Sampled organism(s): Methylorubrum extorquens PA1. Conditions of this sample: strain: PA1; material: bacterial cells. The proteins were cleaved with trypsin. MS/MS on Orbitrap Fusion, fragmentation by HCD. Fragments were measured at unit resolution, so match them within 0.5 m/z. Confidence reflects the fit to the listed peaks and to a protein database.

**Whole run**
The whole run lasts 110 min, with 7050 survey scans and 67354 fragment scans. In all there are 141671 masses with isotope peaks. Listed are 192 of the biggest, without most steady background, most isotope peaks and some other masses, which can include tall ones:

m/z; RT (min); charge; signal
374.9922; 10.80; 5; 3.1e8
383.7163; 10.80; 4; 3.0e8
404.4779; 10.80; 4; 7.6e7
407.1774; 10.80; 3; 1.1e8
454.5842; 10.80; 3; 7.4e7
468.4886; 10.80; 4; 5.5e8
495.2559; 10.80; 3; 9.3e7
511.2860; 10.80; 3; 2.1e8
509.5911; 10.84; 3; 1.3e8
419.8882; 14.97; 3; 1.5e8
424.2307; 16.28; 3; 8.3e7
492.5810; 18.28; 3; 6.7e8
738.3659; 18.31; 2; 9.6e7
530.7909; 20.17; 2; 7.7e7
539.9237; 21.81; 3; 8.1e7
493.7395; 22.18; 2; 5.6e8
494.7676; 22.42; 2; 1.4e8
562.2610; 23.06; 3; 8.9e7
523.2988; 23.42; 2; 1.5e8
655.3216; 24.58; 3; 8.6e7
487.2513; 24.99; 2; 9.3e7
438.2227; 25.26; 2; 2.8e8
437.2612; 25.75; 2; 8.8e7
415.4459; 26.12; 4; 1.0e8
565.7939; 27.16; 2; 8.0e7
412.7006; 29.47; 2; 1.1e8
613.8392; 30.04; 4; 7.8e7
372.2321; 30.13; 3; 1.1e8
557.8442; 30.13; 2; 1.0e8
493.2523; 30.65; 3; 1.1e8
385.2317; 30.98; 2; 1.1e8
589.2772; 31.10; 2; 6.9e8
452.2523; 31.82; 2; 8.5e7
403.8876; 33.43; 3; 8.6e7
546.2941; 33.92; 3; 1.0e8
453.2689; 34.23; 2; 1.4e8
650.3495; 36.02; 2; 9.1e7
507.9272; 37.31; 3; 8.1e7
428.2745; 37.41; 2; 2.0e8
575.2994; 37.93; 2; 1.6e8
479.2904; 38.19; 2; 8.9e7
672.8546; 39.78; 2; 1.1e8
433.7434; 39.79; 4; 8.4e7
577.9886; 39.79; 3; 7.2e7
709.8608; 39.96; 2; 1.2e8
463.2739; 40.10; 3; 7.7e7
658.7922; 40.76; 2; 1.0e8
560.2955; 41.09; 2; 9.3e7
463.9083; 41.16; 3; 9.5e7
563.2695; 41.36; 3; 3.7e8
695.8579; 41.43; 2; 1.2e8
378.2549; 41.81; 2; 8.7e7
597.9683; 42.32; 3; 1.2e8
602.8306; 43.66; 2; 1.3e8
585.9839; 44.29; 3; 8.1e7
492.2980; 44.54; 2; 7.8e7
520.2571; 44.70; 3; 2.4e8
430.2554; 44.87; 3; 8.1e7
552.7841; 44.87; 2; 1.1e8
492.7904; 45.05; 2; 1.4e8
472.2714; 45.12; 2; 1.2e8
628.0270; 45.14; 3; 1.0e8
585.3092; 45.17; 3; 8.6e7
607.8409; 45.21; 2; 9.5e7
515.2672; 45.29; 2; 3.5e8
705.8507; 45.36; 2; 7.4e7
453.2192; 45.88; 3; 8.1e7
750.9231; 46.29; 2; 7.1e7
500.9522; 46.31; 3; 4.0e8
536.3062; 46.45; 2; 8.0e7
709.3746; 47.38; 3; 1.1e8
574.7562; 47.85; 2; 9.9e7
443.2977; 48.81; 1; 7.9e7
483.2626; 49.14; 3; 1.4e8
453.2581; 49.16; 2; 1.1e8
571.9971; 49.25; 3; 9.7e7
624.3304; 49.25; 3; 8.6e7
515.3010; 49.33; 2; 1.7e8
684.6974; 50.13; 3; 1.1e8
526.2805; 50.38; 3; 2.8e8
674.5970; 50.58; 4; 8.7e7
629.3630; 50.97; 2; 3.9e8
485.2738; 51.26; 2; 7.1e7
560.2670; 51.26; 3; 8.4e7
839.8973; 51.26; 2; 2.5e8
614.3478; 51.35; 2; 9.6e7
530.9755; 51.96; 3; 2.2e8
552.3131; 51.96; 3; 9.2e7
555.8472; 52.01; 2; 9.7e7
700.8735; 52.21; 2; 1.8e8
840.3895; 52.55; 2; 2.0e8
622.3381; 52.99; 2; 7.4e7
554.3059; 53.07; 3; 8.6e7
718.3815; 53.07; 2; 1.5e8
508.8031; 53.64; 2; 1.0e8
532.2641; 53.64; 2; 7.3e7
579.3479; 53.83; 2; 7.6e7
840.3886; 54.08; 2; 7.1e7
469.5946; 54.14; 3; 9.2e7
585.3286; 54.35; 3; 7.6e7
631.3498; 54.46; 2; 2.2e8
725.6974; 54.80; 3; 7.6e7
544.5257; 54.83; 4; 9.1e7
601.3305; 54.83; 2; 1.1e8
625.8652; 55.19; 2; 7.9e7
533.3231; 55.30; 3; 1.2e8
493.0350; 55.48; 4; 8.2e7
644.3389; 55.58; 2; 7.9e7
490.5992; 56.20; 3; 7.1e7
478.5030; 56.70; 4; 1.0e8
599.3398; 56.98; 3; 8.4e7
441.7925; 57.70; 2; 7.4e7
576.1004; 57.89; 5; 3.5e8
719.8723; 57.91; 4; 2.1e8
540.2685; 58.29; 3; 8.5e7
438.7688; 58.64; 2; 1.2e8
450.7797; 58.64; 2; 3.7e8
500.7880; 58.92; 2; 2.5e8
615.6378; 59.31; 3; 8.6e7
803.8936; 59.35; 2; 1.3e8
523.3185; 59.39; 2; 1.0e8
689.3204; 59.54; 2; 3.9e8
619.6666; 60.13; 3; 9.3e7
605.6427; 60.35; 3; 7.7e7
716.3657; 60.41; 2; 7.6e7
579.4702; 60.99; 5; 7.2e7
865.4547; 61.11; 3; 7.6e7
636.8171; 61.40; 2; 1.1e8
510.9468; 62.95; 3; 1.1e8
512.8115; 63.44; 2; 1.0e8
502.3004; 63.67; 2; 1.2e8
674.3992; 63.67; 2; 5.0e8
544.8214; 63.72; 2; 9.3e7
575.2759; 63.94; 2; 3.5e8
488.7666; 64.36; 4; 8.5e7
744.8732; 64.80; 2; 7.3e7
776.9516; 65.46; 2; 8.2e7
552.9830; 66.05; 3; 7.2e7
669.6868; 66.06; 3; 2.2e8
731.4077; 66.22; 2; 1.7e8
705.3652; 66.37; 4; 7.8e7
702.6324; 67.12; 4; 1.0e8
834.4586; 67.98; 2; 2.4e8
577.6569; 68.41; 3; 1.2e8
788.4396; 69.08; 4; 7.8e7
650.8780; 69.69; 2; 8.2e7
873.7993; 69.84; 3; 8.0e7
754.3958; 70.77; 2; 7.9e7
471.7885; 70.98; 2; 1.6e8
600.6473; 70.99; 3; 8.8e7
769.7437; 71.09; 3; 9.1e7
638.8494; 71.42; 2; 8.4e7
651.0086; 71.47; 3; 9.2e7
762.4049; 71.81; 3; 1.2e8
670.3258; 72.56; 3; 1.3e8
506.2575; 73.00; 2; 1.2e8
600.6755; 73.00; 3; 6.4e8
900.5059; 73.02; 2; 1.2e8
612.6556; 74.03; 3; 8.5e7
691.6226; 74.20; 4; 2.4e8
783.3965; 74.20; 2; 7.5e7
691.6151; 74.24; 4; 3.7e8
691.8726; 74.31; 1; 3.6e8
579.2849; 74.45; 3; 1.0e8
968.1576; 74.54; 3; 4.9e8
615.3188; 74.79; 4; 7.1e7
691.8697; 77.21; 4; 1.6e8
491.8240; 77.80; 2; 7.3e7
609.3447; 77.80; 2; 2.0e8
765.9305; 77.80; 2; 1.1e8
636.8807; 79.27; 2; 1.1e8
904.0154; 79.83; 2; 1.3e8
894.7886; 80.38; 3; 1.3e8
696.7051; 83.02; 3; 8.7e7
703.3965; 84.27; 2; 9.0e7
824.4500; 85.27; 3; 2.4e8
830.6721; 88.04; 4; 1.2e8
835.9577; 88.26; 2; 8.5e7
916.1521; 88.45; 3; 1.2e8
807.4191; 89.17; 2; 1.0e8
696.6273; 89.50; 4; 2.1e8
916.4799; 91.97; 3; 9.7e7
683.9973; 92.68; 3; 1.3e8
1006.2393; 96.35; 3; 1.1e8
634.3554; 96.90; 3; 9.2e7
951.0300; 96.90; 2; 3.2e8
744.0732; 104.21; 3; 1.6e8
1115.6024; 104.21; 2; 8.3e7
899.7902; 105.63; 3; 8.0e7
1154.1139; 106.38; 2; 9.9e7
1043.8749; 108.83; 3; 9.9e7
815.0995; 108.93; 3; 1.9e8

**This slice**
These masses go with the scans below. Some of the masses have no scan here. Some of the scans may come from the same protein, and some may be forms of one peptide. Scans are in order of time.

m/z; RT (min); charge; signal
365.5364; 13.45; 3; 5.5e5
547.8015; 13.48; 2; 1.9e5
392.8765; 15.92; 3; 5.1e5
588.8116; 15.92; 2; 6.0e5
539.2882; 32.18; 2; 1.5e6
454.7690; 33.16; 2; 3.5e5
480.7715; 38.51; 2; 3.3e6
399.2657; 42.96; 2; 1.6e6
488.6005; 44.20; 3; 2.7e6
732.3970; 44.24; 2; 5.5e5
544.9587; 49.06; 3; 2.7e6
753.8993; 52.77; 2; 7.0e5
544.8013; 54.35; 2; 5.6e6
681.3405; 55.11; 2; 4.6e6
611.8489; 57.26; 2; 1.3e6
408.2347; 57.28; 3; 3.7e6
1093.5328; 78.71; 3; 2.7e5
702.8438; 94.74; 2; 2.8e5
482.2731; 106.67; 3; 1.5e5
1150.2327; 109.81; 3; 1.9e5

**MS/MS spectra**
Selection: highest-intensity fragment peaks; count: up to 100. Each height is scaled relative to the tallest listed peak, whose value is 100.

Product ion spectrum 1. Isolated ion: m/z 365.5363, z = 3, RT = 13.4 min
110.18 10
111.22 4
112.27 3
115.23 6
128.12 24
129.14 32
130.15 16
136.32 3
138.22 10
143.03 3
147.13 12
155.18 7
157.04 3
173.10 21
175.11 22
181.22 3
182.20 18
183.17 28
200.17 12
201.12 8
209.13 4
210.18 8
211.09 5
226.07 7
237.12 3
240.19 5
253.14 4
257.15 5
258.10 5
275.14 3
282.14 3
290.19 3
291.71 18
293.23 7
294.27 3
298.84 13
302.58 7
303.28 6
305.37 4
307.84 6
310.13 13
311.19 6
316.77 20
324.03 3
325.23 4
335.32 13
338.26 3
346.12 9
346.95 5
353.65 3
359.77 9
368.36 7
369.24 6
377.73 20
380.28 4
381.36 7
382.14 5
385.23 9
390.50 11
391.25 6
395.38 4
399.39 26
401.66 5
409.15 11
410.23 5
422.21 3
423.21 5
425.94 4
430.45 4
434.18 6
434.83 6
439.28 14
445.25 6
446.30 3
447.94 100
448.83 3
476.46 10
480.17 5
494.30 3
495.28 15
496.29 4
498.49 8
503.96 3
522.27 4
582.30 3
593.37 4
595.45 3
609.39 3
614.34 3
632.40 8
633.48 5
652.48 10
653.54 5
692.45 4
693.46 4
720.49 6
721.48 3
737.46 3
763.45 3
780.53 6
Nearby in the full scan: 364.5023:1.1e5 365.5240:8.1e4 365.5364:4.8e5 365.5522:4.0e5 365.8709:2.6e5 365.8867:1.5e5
Proposed peptides:
1) QVLGDHVAQK (very high, 99%)
Annotated peaks:
* 147.13 = y_1
* 275.14 = y_2
* 138.22 = y_2 2+
* 346.12 = y_3
* 445.25 = y_4
* 582.30 = y_5
* 291.71 = y_5 2+
* 377.73 = y_7 2+
* 129.14 = y_1-H2O
* 495.28 = b_5-H2O
* 316.77 = b_6-H2O 2+
* 200.17 = a_2
* 359.77 = prec-H2O 3+
* 110.18 = imm(H)
* 496.29 = b_5-H2O M+1

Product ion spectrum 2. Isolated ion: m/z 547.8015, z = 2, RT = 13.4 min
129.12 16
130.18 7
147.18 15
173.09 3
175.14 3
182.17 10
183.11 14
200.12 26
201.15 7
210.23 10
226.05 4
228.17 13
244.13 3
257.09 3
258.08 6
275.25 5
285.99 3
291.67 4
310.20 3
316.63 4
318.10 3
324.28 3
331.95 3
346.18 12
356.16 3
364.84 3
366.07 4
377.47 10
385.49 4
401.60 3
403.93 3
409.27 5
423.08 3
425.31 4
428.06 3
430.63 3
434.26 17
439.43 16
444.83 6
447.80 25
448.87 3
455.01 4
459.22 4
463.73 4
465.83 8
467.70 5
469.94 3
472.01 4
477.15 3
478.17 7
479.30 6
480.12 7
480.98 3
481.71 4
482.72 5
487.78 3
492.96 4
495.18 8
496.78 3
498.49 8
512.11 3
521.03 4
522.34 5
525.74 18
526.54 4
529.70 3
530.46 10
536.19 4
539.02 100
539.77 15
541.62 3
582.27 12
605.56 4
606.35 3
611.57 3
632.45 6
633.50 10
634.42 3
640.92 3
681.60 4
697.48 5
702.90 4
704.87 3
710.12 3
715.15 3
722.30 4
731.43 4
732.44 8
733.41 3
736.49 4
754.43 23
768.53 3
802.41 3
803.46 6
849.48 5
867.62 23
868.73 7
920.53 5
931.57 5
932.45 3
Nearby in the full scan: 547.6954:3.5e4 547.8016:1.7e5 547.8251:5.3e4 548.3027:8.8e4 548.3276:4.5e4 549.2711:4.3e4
Same neutral mass as scan 1, in a different charge state and at about the same time. Recurring here: scan 1's y_1, y_2, y_3 and y_5.
Proposed peptides:
1) QVLGDHVAQK (very high, 99%)
Annotated peaks:
* 147.18 = y_1
* 275.25 = y_2
* 346.18 = y_3
* 582.27 = y_5
* 697.48 = y_6
* 754.43 = y_7
* 867.62 = y_8
* 434.26 = y_8 2+
* 228.17 = b_2
* 129.12 = y_1-H2O
* 849.48 = y_8-H2O
* 210.23 = b_2-H2O
* 324.28 = b_3-NH3
* 731.43 = b_7-H2O
* 732.44 = b_7-NH3
* 802.41 = b_8-H2O
* 803.46 = b_8-NH3
* 931.57 = b_9-NH3
* 200.12 = a_2
* 539.02 = prec-H2O 2+
* 733.41 = b_7-NH3 M+1
* 868.73 = y_8 M+1
* 932.45 = b_9-NH3 M+1

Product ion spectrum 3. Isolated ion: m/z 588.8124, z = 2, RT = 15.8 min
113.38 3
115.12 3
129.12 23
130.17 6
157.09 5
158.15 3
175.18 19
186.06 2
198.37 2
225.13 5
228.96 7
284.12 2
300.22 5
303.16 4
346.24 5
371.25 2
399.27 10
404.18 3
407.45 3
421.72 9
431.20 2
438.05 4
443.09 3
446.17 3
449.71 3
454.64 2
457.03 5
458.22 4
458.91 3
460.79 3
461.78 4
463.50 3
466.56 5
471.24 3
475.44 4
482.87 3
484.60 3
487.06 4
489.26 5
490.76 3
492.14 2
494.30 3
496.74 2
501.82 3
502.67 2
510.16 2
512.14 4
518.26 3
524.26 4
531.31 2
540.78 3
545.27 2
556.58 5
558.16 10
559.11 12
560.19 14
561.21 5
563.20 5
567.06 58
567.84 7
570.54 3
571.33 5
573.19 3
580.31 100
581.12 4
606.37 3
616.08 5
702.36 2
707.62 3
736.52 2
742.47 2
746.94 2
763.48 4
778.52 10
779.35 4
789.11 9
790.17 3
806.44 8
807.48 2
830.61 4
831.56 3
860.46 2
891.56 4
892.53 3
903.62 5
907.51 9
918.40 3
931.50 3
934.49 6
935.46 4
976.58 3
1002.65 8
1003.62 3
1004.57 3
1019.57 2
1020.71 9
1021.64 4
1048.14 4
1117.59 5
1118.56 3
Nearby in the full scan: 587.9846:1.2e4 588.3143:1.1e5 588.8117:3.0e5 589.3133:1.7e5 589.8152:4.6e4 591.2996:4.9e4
Proposed peptides:
1) RIEAMTGTAAR (very high, 98%)
Annotated peaks:
* 175.18 = y_1
* 475.44 = y_5
* 778.52 = y_8
* 907.51 = y_9
* 1020.71 = y_10
* 399.27 = b_3
* 702.36 = b_6
* 860.46 = b_8
* 931.50 = b_9
* 1002.65 = b_10
* 300.22 = y_3-NH3
* 742.47 = b_7-NH3
* 129.12 = a_1
* 779.35 = y_8 M+1
* 1021.64 = y_10 M+1

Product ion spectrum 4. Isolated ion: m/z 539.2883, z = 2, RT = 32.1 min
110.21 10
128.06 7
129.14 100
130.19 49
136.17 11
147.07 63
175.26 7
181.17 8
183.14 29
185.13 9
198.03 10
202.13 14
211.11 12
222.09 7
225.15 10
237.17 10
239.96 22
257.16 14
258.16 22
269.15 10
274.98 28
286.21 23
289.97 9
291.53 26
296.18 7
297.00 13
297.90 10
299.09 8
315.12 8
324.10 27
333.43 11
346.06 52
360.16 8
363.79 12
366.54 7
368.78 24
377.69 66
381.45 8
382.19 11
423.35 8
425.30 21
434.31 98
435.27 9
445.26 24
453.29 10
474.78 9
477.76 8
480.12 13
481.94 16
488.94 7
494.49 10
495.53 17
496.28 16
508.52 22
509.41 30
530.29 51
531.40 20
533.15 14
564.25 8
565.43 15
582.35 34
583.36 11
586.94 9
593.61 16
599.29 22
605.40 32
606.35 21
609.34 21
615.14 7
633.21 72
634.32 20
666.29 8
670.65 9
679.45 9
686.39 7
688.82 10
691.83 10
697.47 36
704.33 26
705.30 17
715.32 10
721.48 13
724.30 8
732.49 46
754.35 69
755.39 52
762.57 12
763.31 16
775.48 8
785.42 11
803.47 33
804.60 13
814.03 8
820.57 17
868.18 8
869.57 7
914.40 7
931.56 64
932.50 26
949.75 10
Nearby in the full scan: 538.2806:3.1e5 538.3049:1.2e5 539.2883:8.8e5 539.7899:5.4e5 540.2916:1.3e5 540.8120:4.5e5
Against scan 1, this peptide measures about 17.03 Da lighter. The peaks in common include scan 1's y_1, y_2, y_3, y_4, y_5 and y_7 2+.
Proposed peptides:
1) (pyro)-QVLGDHVAQK (very high, 99%)
Annotated peaks:
* 147.07 = y_1
* 274.98 = y_2
* 346.06 = y_3
* 445.26 = y_4
* 582.35 = y_5
* 697.47 = y_6
* 754.35 = y_7
* 377.69 = y_7 2+
* 434.31 = y_8 2+
* 211.11 = b_2
* 324.10 = b_3
* 633.21 = b_6
* 732.49 = b_7
* 803.47 = b_8
* 931.56 = b_9
* 129.14 = y_1-H2O
* 257.16 = y_2-H2O
* 258.16 = y_2-NH3
* 615.14 = b_6-H2O
* 715.32 = b_7-NH3
* 785.42 = b_8-H2O
* 914.40 = b_9-NH3
* 183.14 = a_2
* 296.18 = a_3
* 775.48 = a_8
* 530.29 = prec-H2O 2+
* 110.21 = imm(H)
* 583.36 = y_5 M+1
* 634.32 = b_6 M+1
* 804.60 = b_8 M+1
* 932.50 = b_9 M+1

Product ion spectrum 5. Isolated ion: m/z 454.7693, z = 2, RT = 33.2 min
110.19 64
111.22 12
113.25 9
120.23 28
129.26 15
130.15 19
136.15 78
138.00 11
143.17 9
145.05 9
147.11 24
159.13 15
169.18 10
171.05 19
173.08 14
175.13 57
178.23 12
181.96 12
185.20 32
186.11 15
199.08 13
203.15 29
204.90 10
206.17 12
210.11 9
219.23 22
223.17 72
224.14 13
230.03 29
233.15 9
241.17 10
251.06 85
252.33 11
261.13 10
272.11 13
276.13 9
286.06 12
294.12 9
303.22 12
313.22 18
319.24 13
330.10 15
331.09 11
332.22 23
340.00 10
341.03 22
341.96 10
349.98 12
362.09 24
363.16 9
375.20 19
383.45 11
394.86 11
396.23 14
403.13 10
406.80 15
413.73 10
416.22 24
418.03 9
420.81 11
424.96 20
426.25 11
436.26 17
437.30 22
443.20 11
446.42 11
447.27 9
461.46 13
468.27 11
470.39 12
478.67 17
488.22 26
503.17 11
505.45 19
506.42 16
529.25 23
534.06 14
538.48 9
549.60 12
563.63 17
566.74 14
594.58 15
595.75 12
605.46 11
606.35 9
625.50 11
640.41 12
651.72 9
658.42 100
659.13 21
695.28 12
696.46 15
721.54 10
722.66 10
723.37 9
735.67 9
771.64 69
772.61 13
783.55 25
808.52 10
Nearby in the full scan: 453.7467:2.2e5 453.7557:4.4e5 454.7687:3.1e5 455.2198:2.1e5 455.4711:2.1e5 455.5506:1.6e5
Proposed peptides:
1) HLELLGAR (very high, 99%)
Annotated peaks:
* 175.13 = y_1
* 303.22 = y_3
* 416.22 = y_4
* 529.25 = y_5
* 658.42 = y_6
* 771.64 = y_7
* 251.06 = b_2
* 233.15 = b_2-H2O
* 362.09 = b_3-H2O
* 223.17 = a_2
* 772.61 = y_7 M+1

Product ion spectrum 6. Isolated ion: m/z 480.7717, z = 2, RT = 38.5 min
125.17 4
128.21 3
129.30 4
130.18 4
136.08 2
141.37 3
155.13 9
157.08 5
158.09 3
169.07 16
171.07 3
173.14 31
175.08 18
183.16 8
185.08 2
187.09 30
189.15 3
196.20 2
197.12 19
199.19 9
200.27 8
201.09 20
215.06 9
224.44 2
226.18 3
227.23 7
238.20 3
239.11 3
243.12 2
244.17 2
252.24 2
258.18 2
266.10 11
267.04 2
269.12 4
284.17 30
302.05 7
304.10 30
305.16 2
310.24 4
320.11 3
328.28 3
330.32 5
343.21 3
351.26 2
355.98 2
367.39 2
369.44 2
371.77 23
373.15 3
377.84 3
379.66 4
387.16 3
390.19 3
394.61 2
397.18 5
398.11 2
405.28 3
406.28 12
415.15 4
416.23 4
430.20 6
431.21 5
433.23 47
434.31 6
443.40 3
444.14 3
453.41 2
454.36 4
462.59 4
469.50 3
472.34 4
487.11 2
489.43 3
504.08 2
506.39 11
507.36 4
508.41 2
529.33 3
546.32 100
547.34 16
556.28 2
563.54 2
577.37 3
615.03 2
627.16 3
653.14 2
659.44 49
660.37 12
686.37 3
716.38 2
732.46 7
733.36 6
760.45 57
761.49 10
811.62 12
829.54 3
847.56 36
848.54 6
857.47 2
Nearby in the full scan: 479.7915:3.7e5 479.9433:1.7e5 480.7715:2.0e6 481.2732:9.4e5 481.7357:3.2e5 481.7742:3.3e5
Proposed peptides:
1) LSTLIEER (very high, 99%)
Annotated peaks:
* 175.08 = y_1
* 304.10 = y_2
* 433.23 = y_3
* 546.32 = y_4
* 659.44 = y_5
* 760.45 = y_6
* 847.56 = y_7
* 201.09 = b_2
* 157.08 = y_1-H2O
* 529.33 = y_4-NH3
* 371.77 = y_6-H2O 2+
* 183.16 = b_2-H2O
* 284.17 = b_3-H2O
* 173.14 = a_2
* 434.31 = y_3 M+1
* 547.34 = y_4 M+1
* 660.37 = y_5 M+1
* 761.49 = y_6 M+1
* 848.54 = y_7 M+1

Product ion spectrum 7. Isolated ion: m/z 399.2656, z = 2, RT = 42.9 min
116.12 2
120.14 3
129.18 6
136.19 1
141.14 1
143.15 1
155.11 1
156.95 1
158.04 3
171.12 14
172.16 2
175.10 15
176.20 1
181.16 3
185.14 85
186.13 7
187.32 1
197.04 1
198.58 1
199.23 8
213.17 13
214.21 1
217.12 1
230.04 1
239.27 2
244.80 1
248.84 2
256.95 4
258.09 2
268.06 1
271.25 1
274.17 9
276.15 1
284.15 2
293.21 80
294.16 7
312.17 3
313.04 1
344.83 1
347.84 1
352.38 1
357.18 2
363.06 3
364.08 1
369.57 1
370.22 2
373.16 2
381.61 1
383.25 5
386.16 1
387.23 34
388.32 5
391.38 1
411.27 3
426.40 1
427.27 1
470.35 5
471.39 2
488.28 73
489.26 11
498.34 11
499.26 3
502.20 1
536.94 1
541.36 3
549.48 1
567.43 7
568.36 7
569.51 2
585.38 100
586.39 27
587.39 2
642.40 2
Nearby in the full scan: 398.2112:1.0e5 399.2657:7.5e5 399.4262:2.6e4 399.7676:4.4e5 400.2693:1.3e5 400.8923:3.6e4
Proposed peptides:
1) LVPTLVR (very high, 99%)
Annotated peaks:
* 175.10 = y_1
* 274.17 = y_2
* 387.23 = y_3
* 488.28 = y_4
* 585.38 = y_5
* 293.21 = y_5 2+
* 213.17 = b_2
* 411.27 = b_4
* 158.04 = y_1-NH3
* 470.35 = y_4-H2O
* 567.43 = y_5-H2O
* 185.14 = a_2
* 383.25 = a_4
* 388.32 = y_3 M+1
* 471.39 = y_4-H2O M+1
* 489.26 = y_4 M+1
* 586.39 = y_5 M+1

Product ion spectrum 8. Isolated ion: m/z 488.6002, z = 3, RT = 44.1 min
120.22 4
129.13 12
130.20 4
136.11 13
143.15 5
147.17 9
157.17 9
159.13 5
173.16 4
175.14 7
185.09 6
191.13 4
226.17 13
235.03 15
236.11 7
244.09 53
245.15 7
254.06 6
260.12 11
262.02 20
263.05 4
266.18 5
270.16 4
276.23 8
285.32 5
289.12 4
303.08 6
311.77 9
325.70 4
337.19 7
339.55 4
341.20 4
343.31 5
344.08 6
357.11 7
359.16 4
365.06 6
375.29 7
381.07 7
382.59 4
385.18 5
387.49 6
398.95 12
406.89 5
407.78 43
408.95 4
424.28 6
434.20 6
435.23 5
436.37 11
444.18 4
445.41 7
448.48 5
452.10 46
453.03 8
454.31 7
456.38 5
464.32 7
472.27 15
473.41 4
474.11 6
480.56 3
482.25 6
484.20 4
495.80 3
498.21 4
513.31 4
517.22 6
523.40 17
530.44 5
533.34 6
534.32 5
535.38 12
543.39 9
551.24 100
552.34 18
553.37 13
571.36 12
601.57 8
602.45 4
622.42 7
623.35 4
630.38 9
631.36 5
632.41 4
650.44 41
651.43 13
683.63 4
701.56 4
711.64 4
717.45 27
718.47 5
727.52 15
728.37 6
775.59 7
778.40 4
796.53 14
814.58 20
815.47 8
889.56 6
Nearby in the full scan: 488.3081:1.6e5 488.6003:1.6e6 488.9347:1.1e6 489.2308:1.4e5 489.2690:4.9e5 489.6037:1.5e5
Proposed peptides:
1) DAGHAVVPSSSLVPK (very high, 99%)
Annotated peaks:
* 147.17 = y_1
* 343.31 = y_3
* 456.38 = y_4
* 543.39 = y_5
* 630.38 = y_6
* 717.45 = y_7
* 814.58 = y_8
* 381.07 = b_4
* 452.10 = b_5
* 551.24 = b_6
* 276.23 = b_6 2+
* 129.13 = y_1-H2O
* 398.95 = y_8-H2O 2+
* 226.17 = y_2-H2O or b_3-H2O
* 244.09 = y_2 or b_3
* 407.78 = y_8 2+ or y_12 3+
* 650.44 = b_7 or b_14-H2O 2+
* 453.03 = b_5 M+1
* 552.34 = b_6 M+1
* 718.47 = y_7 M+1
* 815.47 = y_8 M+1

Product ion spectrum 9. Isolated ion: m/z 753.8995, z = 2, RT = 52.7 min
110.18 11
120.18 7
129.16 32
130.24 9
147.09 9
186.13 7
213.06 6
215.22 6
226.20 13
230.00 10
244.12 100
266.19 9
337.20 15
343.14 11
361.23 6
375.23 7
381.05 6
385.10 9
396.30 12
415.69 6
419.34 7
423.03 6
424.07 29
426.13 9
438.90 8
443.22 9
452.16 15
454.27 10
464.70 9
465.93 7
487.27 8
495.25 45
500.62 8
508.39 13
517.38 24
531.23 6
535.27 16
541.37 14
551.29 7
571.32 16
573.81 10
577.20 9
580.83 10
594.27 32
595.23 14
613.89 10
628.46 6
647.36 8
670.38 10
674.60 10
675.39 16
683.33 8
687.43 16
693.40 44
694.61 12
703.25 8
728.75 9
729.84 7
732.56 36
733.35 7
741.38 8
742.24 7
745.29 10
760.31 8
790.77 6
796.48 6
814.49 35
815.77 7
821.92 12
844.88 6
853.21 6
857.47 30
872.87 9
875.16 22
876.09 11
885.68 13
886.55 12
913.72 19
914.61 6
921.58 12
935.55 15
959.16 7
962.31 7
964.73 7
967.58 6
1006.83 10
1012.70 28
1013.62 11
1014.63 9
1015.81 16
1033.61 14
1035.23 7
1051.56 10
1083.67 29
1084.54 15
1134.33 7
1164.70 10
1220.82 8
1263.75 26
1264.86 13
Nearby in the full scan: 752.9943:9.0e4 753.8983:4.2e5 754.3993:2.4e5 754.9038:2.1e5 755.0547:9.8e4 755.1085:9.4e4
Relative to scan 8, the neutral mass is about 43.01 Da heavier. Shared peaks include that scan's y_1, y_3 and y_8. Moved by the same mass: scan 8's b_4 to 424.07, b_5 to 495.25, b_6 to 594.27.
Proposed peptides:
1) (carb)-DAGHAVVPSSSLVPK (high, 85%)
Annotated peaks:
* 147.09 = y_1
* 244.12 = y_2
* 343.14 = y_3
* 814.49 = y_8
* 1012.70 = y_10
* 1083.67 = y_11
* 1220.82 = y_12
* 230.00 = b_2
* 424.07 = b_4
* 495.25 = b_5
* 594.27 = b_6
* 693.40 = b_7
* 1051.56 = b_11
* 1164.70 = b_12
* 1263.75 = b_13
* 129.16 = y_1-H2O
* 226.20 = y_2-H2O
* 796.48 = y_8-H2O
* 213.06 = b_2-NH3
* 675.39 = b_7-H2O
* 110.18 = imm(H)
* 595.23 = b_6 M+1
* 1013.62 = y_10 M+1
* 1084.54 = y_11 M+1
* 1264.86 = b_13 M+1

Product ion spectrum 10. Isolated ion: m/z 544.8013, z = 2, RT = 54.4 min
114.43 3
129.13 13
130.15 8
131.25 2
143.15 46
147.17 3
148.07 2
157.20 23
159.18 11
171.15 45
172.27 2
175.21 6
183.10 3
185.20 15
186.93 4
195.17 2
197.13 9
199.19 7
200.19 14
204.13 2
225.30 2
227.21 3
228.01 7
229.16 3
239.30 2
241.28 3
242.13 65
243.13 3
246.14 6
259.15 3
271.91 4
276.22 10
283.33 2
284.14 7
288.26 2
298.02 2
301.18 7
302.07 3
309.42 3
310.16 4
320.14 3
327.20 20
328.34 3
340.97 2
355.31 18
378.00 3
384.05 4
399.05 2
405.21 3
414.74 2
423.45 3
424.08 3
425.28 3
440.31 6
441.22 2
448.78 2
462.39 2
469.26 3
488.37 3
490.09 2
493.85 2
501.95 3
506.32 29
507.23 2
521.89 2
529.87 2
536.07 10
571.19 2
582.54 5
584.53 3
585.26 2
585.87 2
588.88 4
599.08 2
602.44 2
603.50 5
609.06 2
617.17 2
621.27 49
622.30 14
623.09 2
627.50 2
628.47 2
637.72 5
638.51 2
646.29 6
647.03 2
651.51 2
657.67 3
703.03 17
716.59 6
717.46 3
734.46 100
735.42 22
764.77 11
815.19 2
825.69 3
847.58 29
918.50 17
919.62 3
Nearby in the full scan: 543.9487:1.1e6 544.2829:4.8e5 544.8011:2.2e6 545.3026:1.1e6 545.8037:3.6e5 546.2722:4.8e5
Proposed peptides:
1) GLAILDTETR (very high, 99%)
Annotated peaks:
* 175.21 = y_1
* 276.22 = y_2
* 405.21 = y_3
* 506.32 = y_4
* 621.27 = y_5
* 734.46 = y_6
* 847.58 = y_7
* 918.50 = y_8
* 171.15 = b_2
* 242.13 = b_3
* 355.31 = b_4
* 157.20 = y_1-H2O
* 259.15 = y_2-NH3
* 143.15 = a_2
* 327.20 = a_4
* 536.07 = prec-H2O 2+
* 507.23 = y_4 M+1
* 622.30 = y_5 M+1
* 735.42 = y_6 M+1
* 919.62 = y_8 M+1

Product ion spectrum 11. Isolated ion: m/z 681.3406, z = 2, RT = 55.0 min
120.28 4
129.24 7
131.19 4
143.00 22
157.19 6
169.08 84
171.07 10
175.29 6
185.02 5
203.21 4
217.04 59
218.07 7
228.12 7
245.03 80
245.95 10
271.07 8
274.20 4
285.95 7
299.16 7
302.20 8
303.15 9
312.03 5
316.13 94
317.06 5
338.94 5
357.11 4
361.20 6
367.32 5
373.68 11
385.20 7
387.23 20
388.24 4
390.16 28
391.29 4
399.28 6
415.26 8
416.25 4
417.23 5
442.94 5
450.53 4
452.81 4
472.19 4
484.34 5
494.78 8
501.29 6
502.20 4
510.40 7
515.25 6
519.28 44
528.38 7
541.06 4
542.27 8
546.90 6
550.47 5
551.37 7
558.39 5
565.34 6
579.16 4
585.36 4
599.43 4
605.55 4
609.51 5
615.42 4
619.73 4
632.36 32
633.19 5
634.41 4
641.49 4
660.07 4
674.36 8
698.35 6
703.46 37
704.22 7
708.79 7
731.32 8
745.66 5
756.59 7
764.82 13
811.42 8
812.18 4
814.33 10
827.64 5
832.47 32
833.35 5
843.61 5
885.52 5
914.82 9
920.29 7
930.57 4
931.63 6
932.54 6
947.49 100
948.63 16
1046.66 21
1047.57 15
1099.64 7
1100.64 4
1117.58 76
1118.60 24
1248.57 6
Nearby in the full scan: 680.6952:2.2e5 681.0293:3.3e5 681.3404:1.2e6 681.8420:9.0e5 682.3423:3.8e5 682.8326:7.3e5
Proposed peptides:
1) LMAVDEAIESGAR (very high, 99%)
Annotated peaks:
* 175.29 = y_1
* 303.15 = y_3
* 390.16 = y_4
* 519.28 = y_5
* 632.36 = y_6
* 703.46 = y_7
* 832.47 = y_8
* 947.49 = y_9
* 1046.66 = y_10
* 1117.58 = y_11
* 1248.57 = y_12
* 245.03 = b_2
* 316.13 = b_3
* 415.26 = b_4
* 157.19 = y_1-H2O
* 501.29 = y_5-H2O
* 615.42 = y_6-NH3
* 814.33 = y_8-H2O
* 217.04 = a_2
* 387.23 = a_4
* 391.29 = y_4 M+1
* 633.19 = y_6 M+1
* 833.35 = y_8 M+1
* 948.63 = y_9 M+1
* 1047.57 = y_10 M+1
* 1118.60 = y_11 M+1

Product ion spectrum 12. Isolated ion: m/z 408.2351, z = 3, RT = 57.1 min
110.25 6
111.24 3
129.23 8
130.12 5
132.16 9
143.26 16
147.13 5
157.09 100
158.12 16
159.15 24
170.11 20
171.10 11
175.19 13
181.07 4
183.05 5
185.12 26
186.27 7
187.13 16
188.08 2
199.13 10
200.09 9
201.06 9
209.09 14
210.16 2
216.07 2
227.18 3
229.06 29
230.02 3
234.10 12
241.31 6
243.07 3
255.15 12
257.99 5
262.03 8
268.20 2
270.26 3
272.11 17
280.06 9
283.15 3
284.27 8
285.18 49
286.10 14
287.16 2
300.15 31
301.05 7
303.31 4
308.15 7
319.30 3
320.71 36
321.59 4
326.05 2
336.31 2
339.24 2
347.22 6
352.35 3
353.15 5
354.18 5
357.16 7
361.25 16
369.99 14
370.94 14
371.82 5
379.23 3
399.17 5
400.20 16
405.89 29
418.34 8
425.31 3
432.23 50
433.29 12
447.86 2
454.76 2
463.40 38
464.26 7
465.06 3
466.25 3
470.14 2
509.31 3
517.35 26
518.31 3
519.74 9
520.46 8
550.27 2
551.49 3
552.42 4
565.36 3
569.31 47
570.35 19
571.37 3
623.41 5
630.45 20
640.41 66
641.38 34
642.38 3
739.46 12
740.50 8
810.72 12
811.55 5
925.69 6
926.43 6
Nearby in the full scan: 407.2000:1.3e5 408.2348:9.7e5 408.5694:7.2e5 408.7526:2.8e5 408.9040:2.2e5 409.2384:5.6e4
Proposed peptides:
1) ALIDAVAHAVSR (very high, 99%)
Annotated peaks:
* 175.19 = y_1
* 361.25 = y_3
* 432.23 = y_4
* 569.31 = y_5
* 285.18 = y_5 2+
* 640.41 = y_6
* 320.71 = y_6 2+
* 739.46 = y_7
* 405.89 = y_8 2+
* 463.40 = y_9 2+
* 519.74 = y_10 2+
* 185.12 = b_2
* 565.36 = b_6-H2O
* 270.26 = a_3
* 157.09 = a_2 or y_1-H2O
* 433.29 = y_4 M+1
* 570.35 = y_5 M+1
* 641.38 = y_6 M+1

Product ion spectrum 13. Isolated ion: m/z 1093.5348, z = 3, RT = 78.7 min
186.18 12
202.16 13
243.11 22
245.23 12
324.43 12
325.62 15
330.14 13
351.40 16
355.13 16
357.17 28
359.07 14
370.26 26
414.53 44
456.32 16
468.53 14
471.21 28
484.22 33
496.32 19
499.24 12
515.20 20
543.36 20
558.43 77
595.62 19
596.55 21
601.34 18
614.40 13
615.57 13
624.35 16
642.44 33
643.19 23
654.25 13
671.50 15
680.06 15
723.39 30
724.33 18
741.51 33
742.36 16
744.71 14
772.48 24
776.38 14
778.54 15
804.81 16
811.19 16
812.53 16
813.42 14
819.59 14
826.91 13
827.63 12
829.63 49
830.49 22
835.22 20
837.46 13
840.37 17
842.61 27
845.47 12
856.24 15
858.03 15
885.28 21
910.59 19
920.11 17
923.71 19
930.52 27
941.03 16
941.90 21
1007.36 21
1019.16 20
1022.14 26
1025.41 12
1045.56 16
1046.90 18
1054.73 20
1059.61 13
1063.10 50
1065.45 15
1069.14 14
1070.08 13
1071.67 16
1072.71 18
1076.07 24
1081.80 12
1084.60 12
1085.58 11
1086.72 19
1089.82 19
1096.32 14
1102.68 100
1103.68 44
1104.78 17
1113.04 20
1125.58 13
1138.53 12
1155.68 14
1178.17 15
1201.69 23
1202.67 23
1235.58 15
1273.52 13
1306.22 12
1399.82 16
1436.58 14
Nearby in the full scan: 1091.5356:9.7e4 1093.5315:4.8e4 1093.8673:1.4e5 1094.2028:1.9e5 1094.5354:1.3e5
Proposed peptides:
1) AGEN(deam)GIVVANQTPFYGESGGQVGDTGTISGPGLK (high, 90%)
Annotated peaks:
* 414.53 = y_4
* 471.21 = y_5
* 558.43 = y_6
* 671.50 = y_7
* 772.48 = y_8
* 829.63 = y_9
* 930.52 = y_10
* 1045.56 = y_11
* 1102.68 = y_12
* 1201.69 = y_13
* 1113.04 = y_23 2+
* 543.36 = b_6
* 642.44 = b_7
* 741.51 = b_8
* 812.53 = b_9
* 1054.73 = b_11
* 1155.68 = b_12
* 1399.82 = b_14
* 355.13 = b_4-H2O
* 624.35 = b_7-H2O
* 723.39 = b_8-H2O
* 724.33 = b_8-H2O M+1
* 742.36 = b_8 M+1
* 1103.68 = y_12 M+1

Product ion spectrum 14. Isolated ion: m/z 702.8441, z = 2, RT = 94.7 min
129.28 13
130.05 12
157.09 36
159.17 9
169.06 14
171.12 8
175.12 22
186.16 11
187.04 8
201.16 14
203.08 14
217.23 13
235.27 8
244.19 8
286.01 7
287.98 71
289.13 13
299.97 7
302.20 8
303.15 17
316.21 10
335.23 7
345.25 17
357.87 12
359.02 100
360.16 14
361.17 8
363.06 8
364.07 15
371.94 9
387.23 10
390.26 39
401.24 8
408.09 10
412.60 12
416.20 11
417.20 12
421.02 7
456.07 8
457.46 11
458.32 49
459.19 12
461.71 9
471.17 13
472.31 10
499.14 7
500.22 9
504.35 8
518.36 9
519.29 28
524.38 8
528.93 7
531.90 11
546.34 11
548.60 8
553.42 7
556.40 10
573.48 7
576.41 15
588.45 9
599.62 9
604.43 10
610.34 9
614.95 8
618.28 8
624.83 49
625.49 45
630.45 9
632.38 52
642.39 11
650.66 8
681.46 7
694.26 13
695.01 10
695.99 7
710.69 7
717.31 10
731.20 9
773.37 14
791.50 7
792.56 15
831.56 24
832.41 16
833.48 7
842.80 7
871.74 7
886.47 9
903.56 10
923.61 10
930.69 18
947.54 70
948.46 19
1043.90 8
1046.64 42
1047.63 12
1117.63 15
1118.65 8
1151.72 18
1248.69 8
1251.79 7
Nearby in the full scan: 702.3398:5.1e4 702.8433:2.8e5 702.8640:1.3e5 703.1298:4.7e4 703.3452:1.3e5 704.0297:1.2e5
Compared with scan 11, the neutral mass is about 43.01 Da heavier. Shared peaks include that scan's y_4, y_5, y_6, y_8, y_9, y_10, y_11 and y_12. Shifted by that mass: that scan's b_2 to 287.98, b_3 to 359.02, b_4 to 458.32.
Proposed peptides:
1) (carb)-LMAVDEAIESGAR (high, 90%)
Annotated peaks:
* 175.12 = y_1
* 303.15 = y_3
* 390.26 = y_4
* 519.29 = y_5
* 632.38 = y_6
* 832.41 = y_8
* 947.54 = y_9
* 1046.64 = y_10
* 1117.63 = y_11
* 1248.69 = y_12
* 624.83 = y_12 2+
* 157.09 = b_1
* 287.98 = b_2
* 359.02 = b_3
* 458.32 = b_4
* 573.48 = b_5
* 773.37 = b_7
* 886.47 = b_8
* 360.16 = b_3 M+1
* 459.19 = b_4 M+1
* 833.48 = y_8 M+1
* 948.46 = y_9 M+1
* 1047.63 = y_10 M+1
* 1118.65 = y_11 M+1

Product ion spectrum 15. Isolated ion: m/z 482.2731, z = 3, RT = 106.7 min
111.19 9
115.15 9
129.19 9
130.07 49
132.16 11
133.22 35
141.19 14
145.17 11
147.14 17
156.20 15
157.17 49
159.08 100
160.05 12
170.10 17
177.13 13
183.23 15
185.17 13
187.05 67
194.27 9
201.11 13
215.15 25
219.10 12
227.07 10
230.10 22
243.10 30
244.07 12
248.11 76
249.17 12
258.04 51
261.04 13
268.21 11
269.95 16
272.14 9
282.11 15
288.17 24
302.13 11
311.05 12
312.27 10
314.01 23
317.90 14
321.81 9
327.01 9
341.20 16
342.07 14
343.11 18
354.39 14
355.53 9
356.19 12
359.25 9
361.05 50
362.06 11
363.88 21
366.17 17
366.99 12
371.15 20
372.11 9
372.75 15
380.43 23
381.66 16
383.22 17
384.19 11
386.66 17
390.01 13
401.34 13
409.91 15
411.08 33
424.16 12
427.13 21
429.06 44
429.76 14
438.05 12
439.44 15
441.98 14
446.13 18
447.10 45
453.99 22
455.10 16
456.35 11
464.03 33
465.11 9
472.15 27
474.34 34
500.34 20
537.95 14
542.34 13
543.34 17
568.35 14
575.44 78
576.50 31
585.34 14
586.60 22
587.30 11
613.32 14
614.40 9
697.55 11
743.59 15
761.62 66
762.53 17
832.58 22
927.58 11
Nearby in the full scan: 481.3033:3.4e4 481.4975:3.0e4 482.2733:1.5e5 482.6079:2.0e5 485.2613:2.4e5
Proposed peptides:
1) ADAIELAWTLITK (very high, 99%)
Annotated peaks:
* 147.14 = y_1
* 248.11 = y_2
* 361.05 = y_3
* 474.34 = y_4
* 575.44 = y_5
* 761.62 = y_6
* 832.58 = y_7
* 537.95 = y_9 2+
* 187.05 = b_2
* 258.04 = b_3
* 371.15 = b_4
* 500.34 = b_5
* 613.32 = b_6
* 230.10 = a_3 or y_2-H2O
* 159.08 = imm(W)
* 362.06 = y_3 M+1
* 576.50 = y_5 M+1
* 762.53 = y_6 M+1

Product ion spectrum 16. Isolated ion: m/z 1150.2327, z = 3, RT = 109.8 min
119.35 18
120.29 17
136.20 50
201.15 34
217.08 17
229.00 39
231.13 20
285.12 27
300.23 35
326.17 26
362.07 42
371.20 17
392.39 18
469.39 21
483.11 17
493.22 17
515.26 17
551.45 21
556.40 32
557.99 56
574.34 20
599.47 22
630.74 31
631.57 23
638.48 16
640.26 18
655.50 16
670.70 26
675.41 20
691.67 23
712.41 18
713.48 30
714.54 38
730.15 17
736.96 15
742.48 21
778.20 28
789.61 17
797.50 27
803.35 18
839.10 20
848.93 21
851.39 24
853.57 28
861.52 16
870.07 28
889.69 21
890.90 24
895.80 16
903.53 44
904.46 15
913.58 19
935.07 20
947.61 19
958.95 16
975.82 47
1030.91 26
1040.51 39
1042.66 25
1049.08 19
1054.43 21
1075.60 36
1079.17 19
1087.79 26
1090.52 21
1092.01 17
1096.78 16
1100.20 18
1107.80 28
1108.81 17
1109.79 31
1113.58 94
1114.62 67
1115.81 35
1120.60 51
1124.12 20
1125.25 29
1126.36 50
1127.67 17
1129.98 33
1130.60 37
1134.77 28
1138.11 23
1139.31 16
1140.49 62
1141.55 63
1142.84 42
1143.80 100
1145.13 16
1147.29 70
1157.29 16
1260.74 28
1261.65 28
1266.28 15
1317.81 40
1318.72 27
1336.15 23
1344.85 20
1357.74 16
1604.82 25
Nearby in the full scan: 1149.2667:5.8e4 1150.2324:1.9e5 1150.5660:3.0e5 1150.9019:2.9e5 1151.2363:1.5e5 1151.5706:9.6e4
Proposed peptides:
1) DLAAGQNLSGETAFTLYDTYGFPLDLTQDALK (high, 90%)
Annotated peaks:
* 574.34 = y_5
* 675.41 = y_6
* 903.53 = y_8
* 1113.58 = y_10
* 1260.74 = y_11
* 1317.81 = y_12
* 848.93 = y_15 2+
* 229.00 = b_2
* 300.23 = b_3
* 371.20 = b_4
* 556.40 = b_6
* 1357.74 = b_14-H2O
* 201.15 = a_2
* 136.20 = imm(Y)
* 904.46 = y_8 M+1
* 1114.62 = y_10 M+1
* 1318.72 = y_12 M+1

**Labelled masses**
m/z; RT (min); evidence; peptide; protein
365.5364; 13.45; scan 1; QVLGDHVAQK; alaS
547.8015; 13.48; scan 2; QVLGDHVAQK; alaS
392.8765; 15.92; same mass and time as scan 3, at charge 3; RIEAMTGTAAR; alaS
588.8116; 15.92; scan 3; RIEAMTGTAAR; alaS
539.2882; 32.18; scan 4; (pyro)-QVLGDHVAQK; alaS
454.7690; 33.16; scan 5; HLELLGAR; alaS
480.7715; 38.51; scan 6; LSTLIEER; alaS
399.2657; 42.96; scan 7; LVPTLVR; alaS
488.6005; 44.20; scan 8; DAGHAVVPSSSLVPK; alaS
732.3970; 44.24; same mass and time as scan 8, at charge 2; DAGHAVVPSSSLVPK; alaS
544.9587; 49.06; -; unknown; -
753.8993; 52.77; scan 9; (carb)-DAGHAVVPSSSLVPK; alaS
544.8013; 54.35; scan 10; GLAILDTETR; alaS
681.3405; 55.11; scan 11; LMAVDEAIESGAR; alaS
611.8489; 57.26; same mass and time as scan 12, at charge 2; ALIDAVAHAVSR; alaS
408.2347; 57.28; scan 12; ALIDAVAHAVSR; alaS
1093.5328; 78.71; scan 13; AGEN(deam)GIVVANQTPFYGESGGQVGDTGTISGPGLK; alaS
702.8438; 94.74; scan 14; (carb)-LMAVDEAIESGAR; alaS
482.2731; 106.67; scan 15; ADAIELAWTLITK; alaS
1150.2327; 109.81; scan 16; DLAAGQNLSGETAFTLYDTYGFPLDLTQDALK; alaS

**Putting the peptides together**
- Scans 1, 2, 3, 4, 5, 6, 7, 8, 9, 10, 11, 12, 13, 14, 15 and 16: 12 peptides of Alanine--tRNA ligase (alaS, A9W5Y4, Methylorubrum extorquens). These scans cover residues 17-31, 104-116, 252-263, 312-319, 326-332, 366-407, 484-517, 576-585, 630-642, 709-719 and 747-754 of its 891 residues.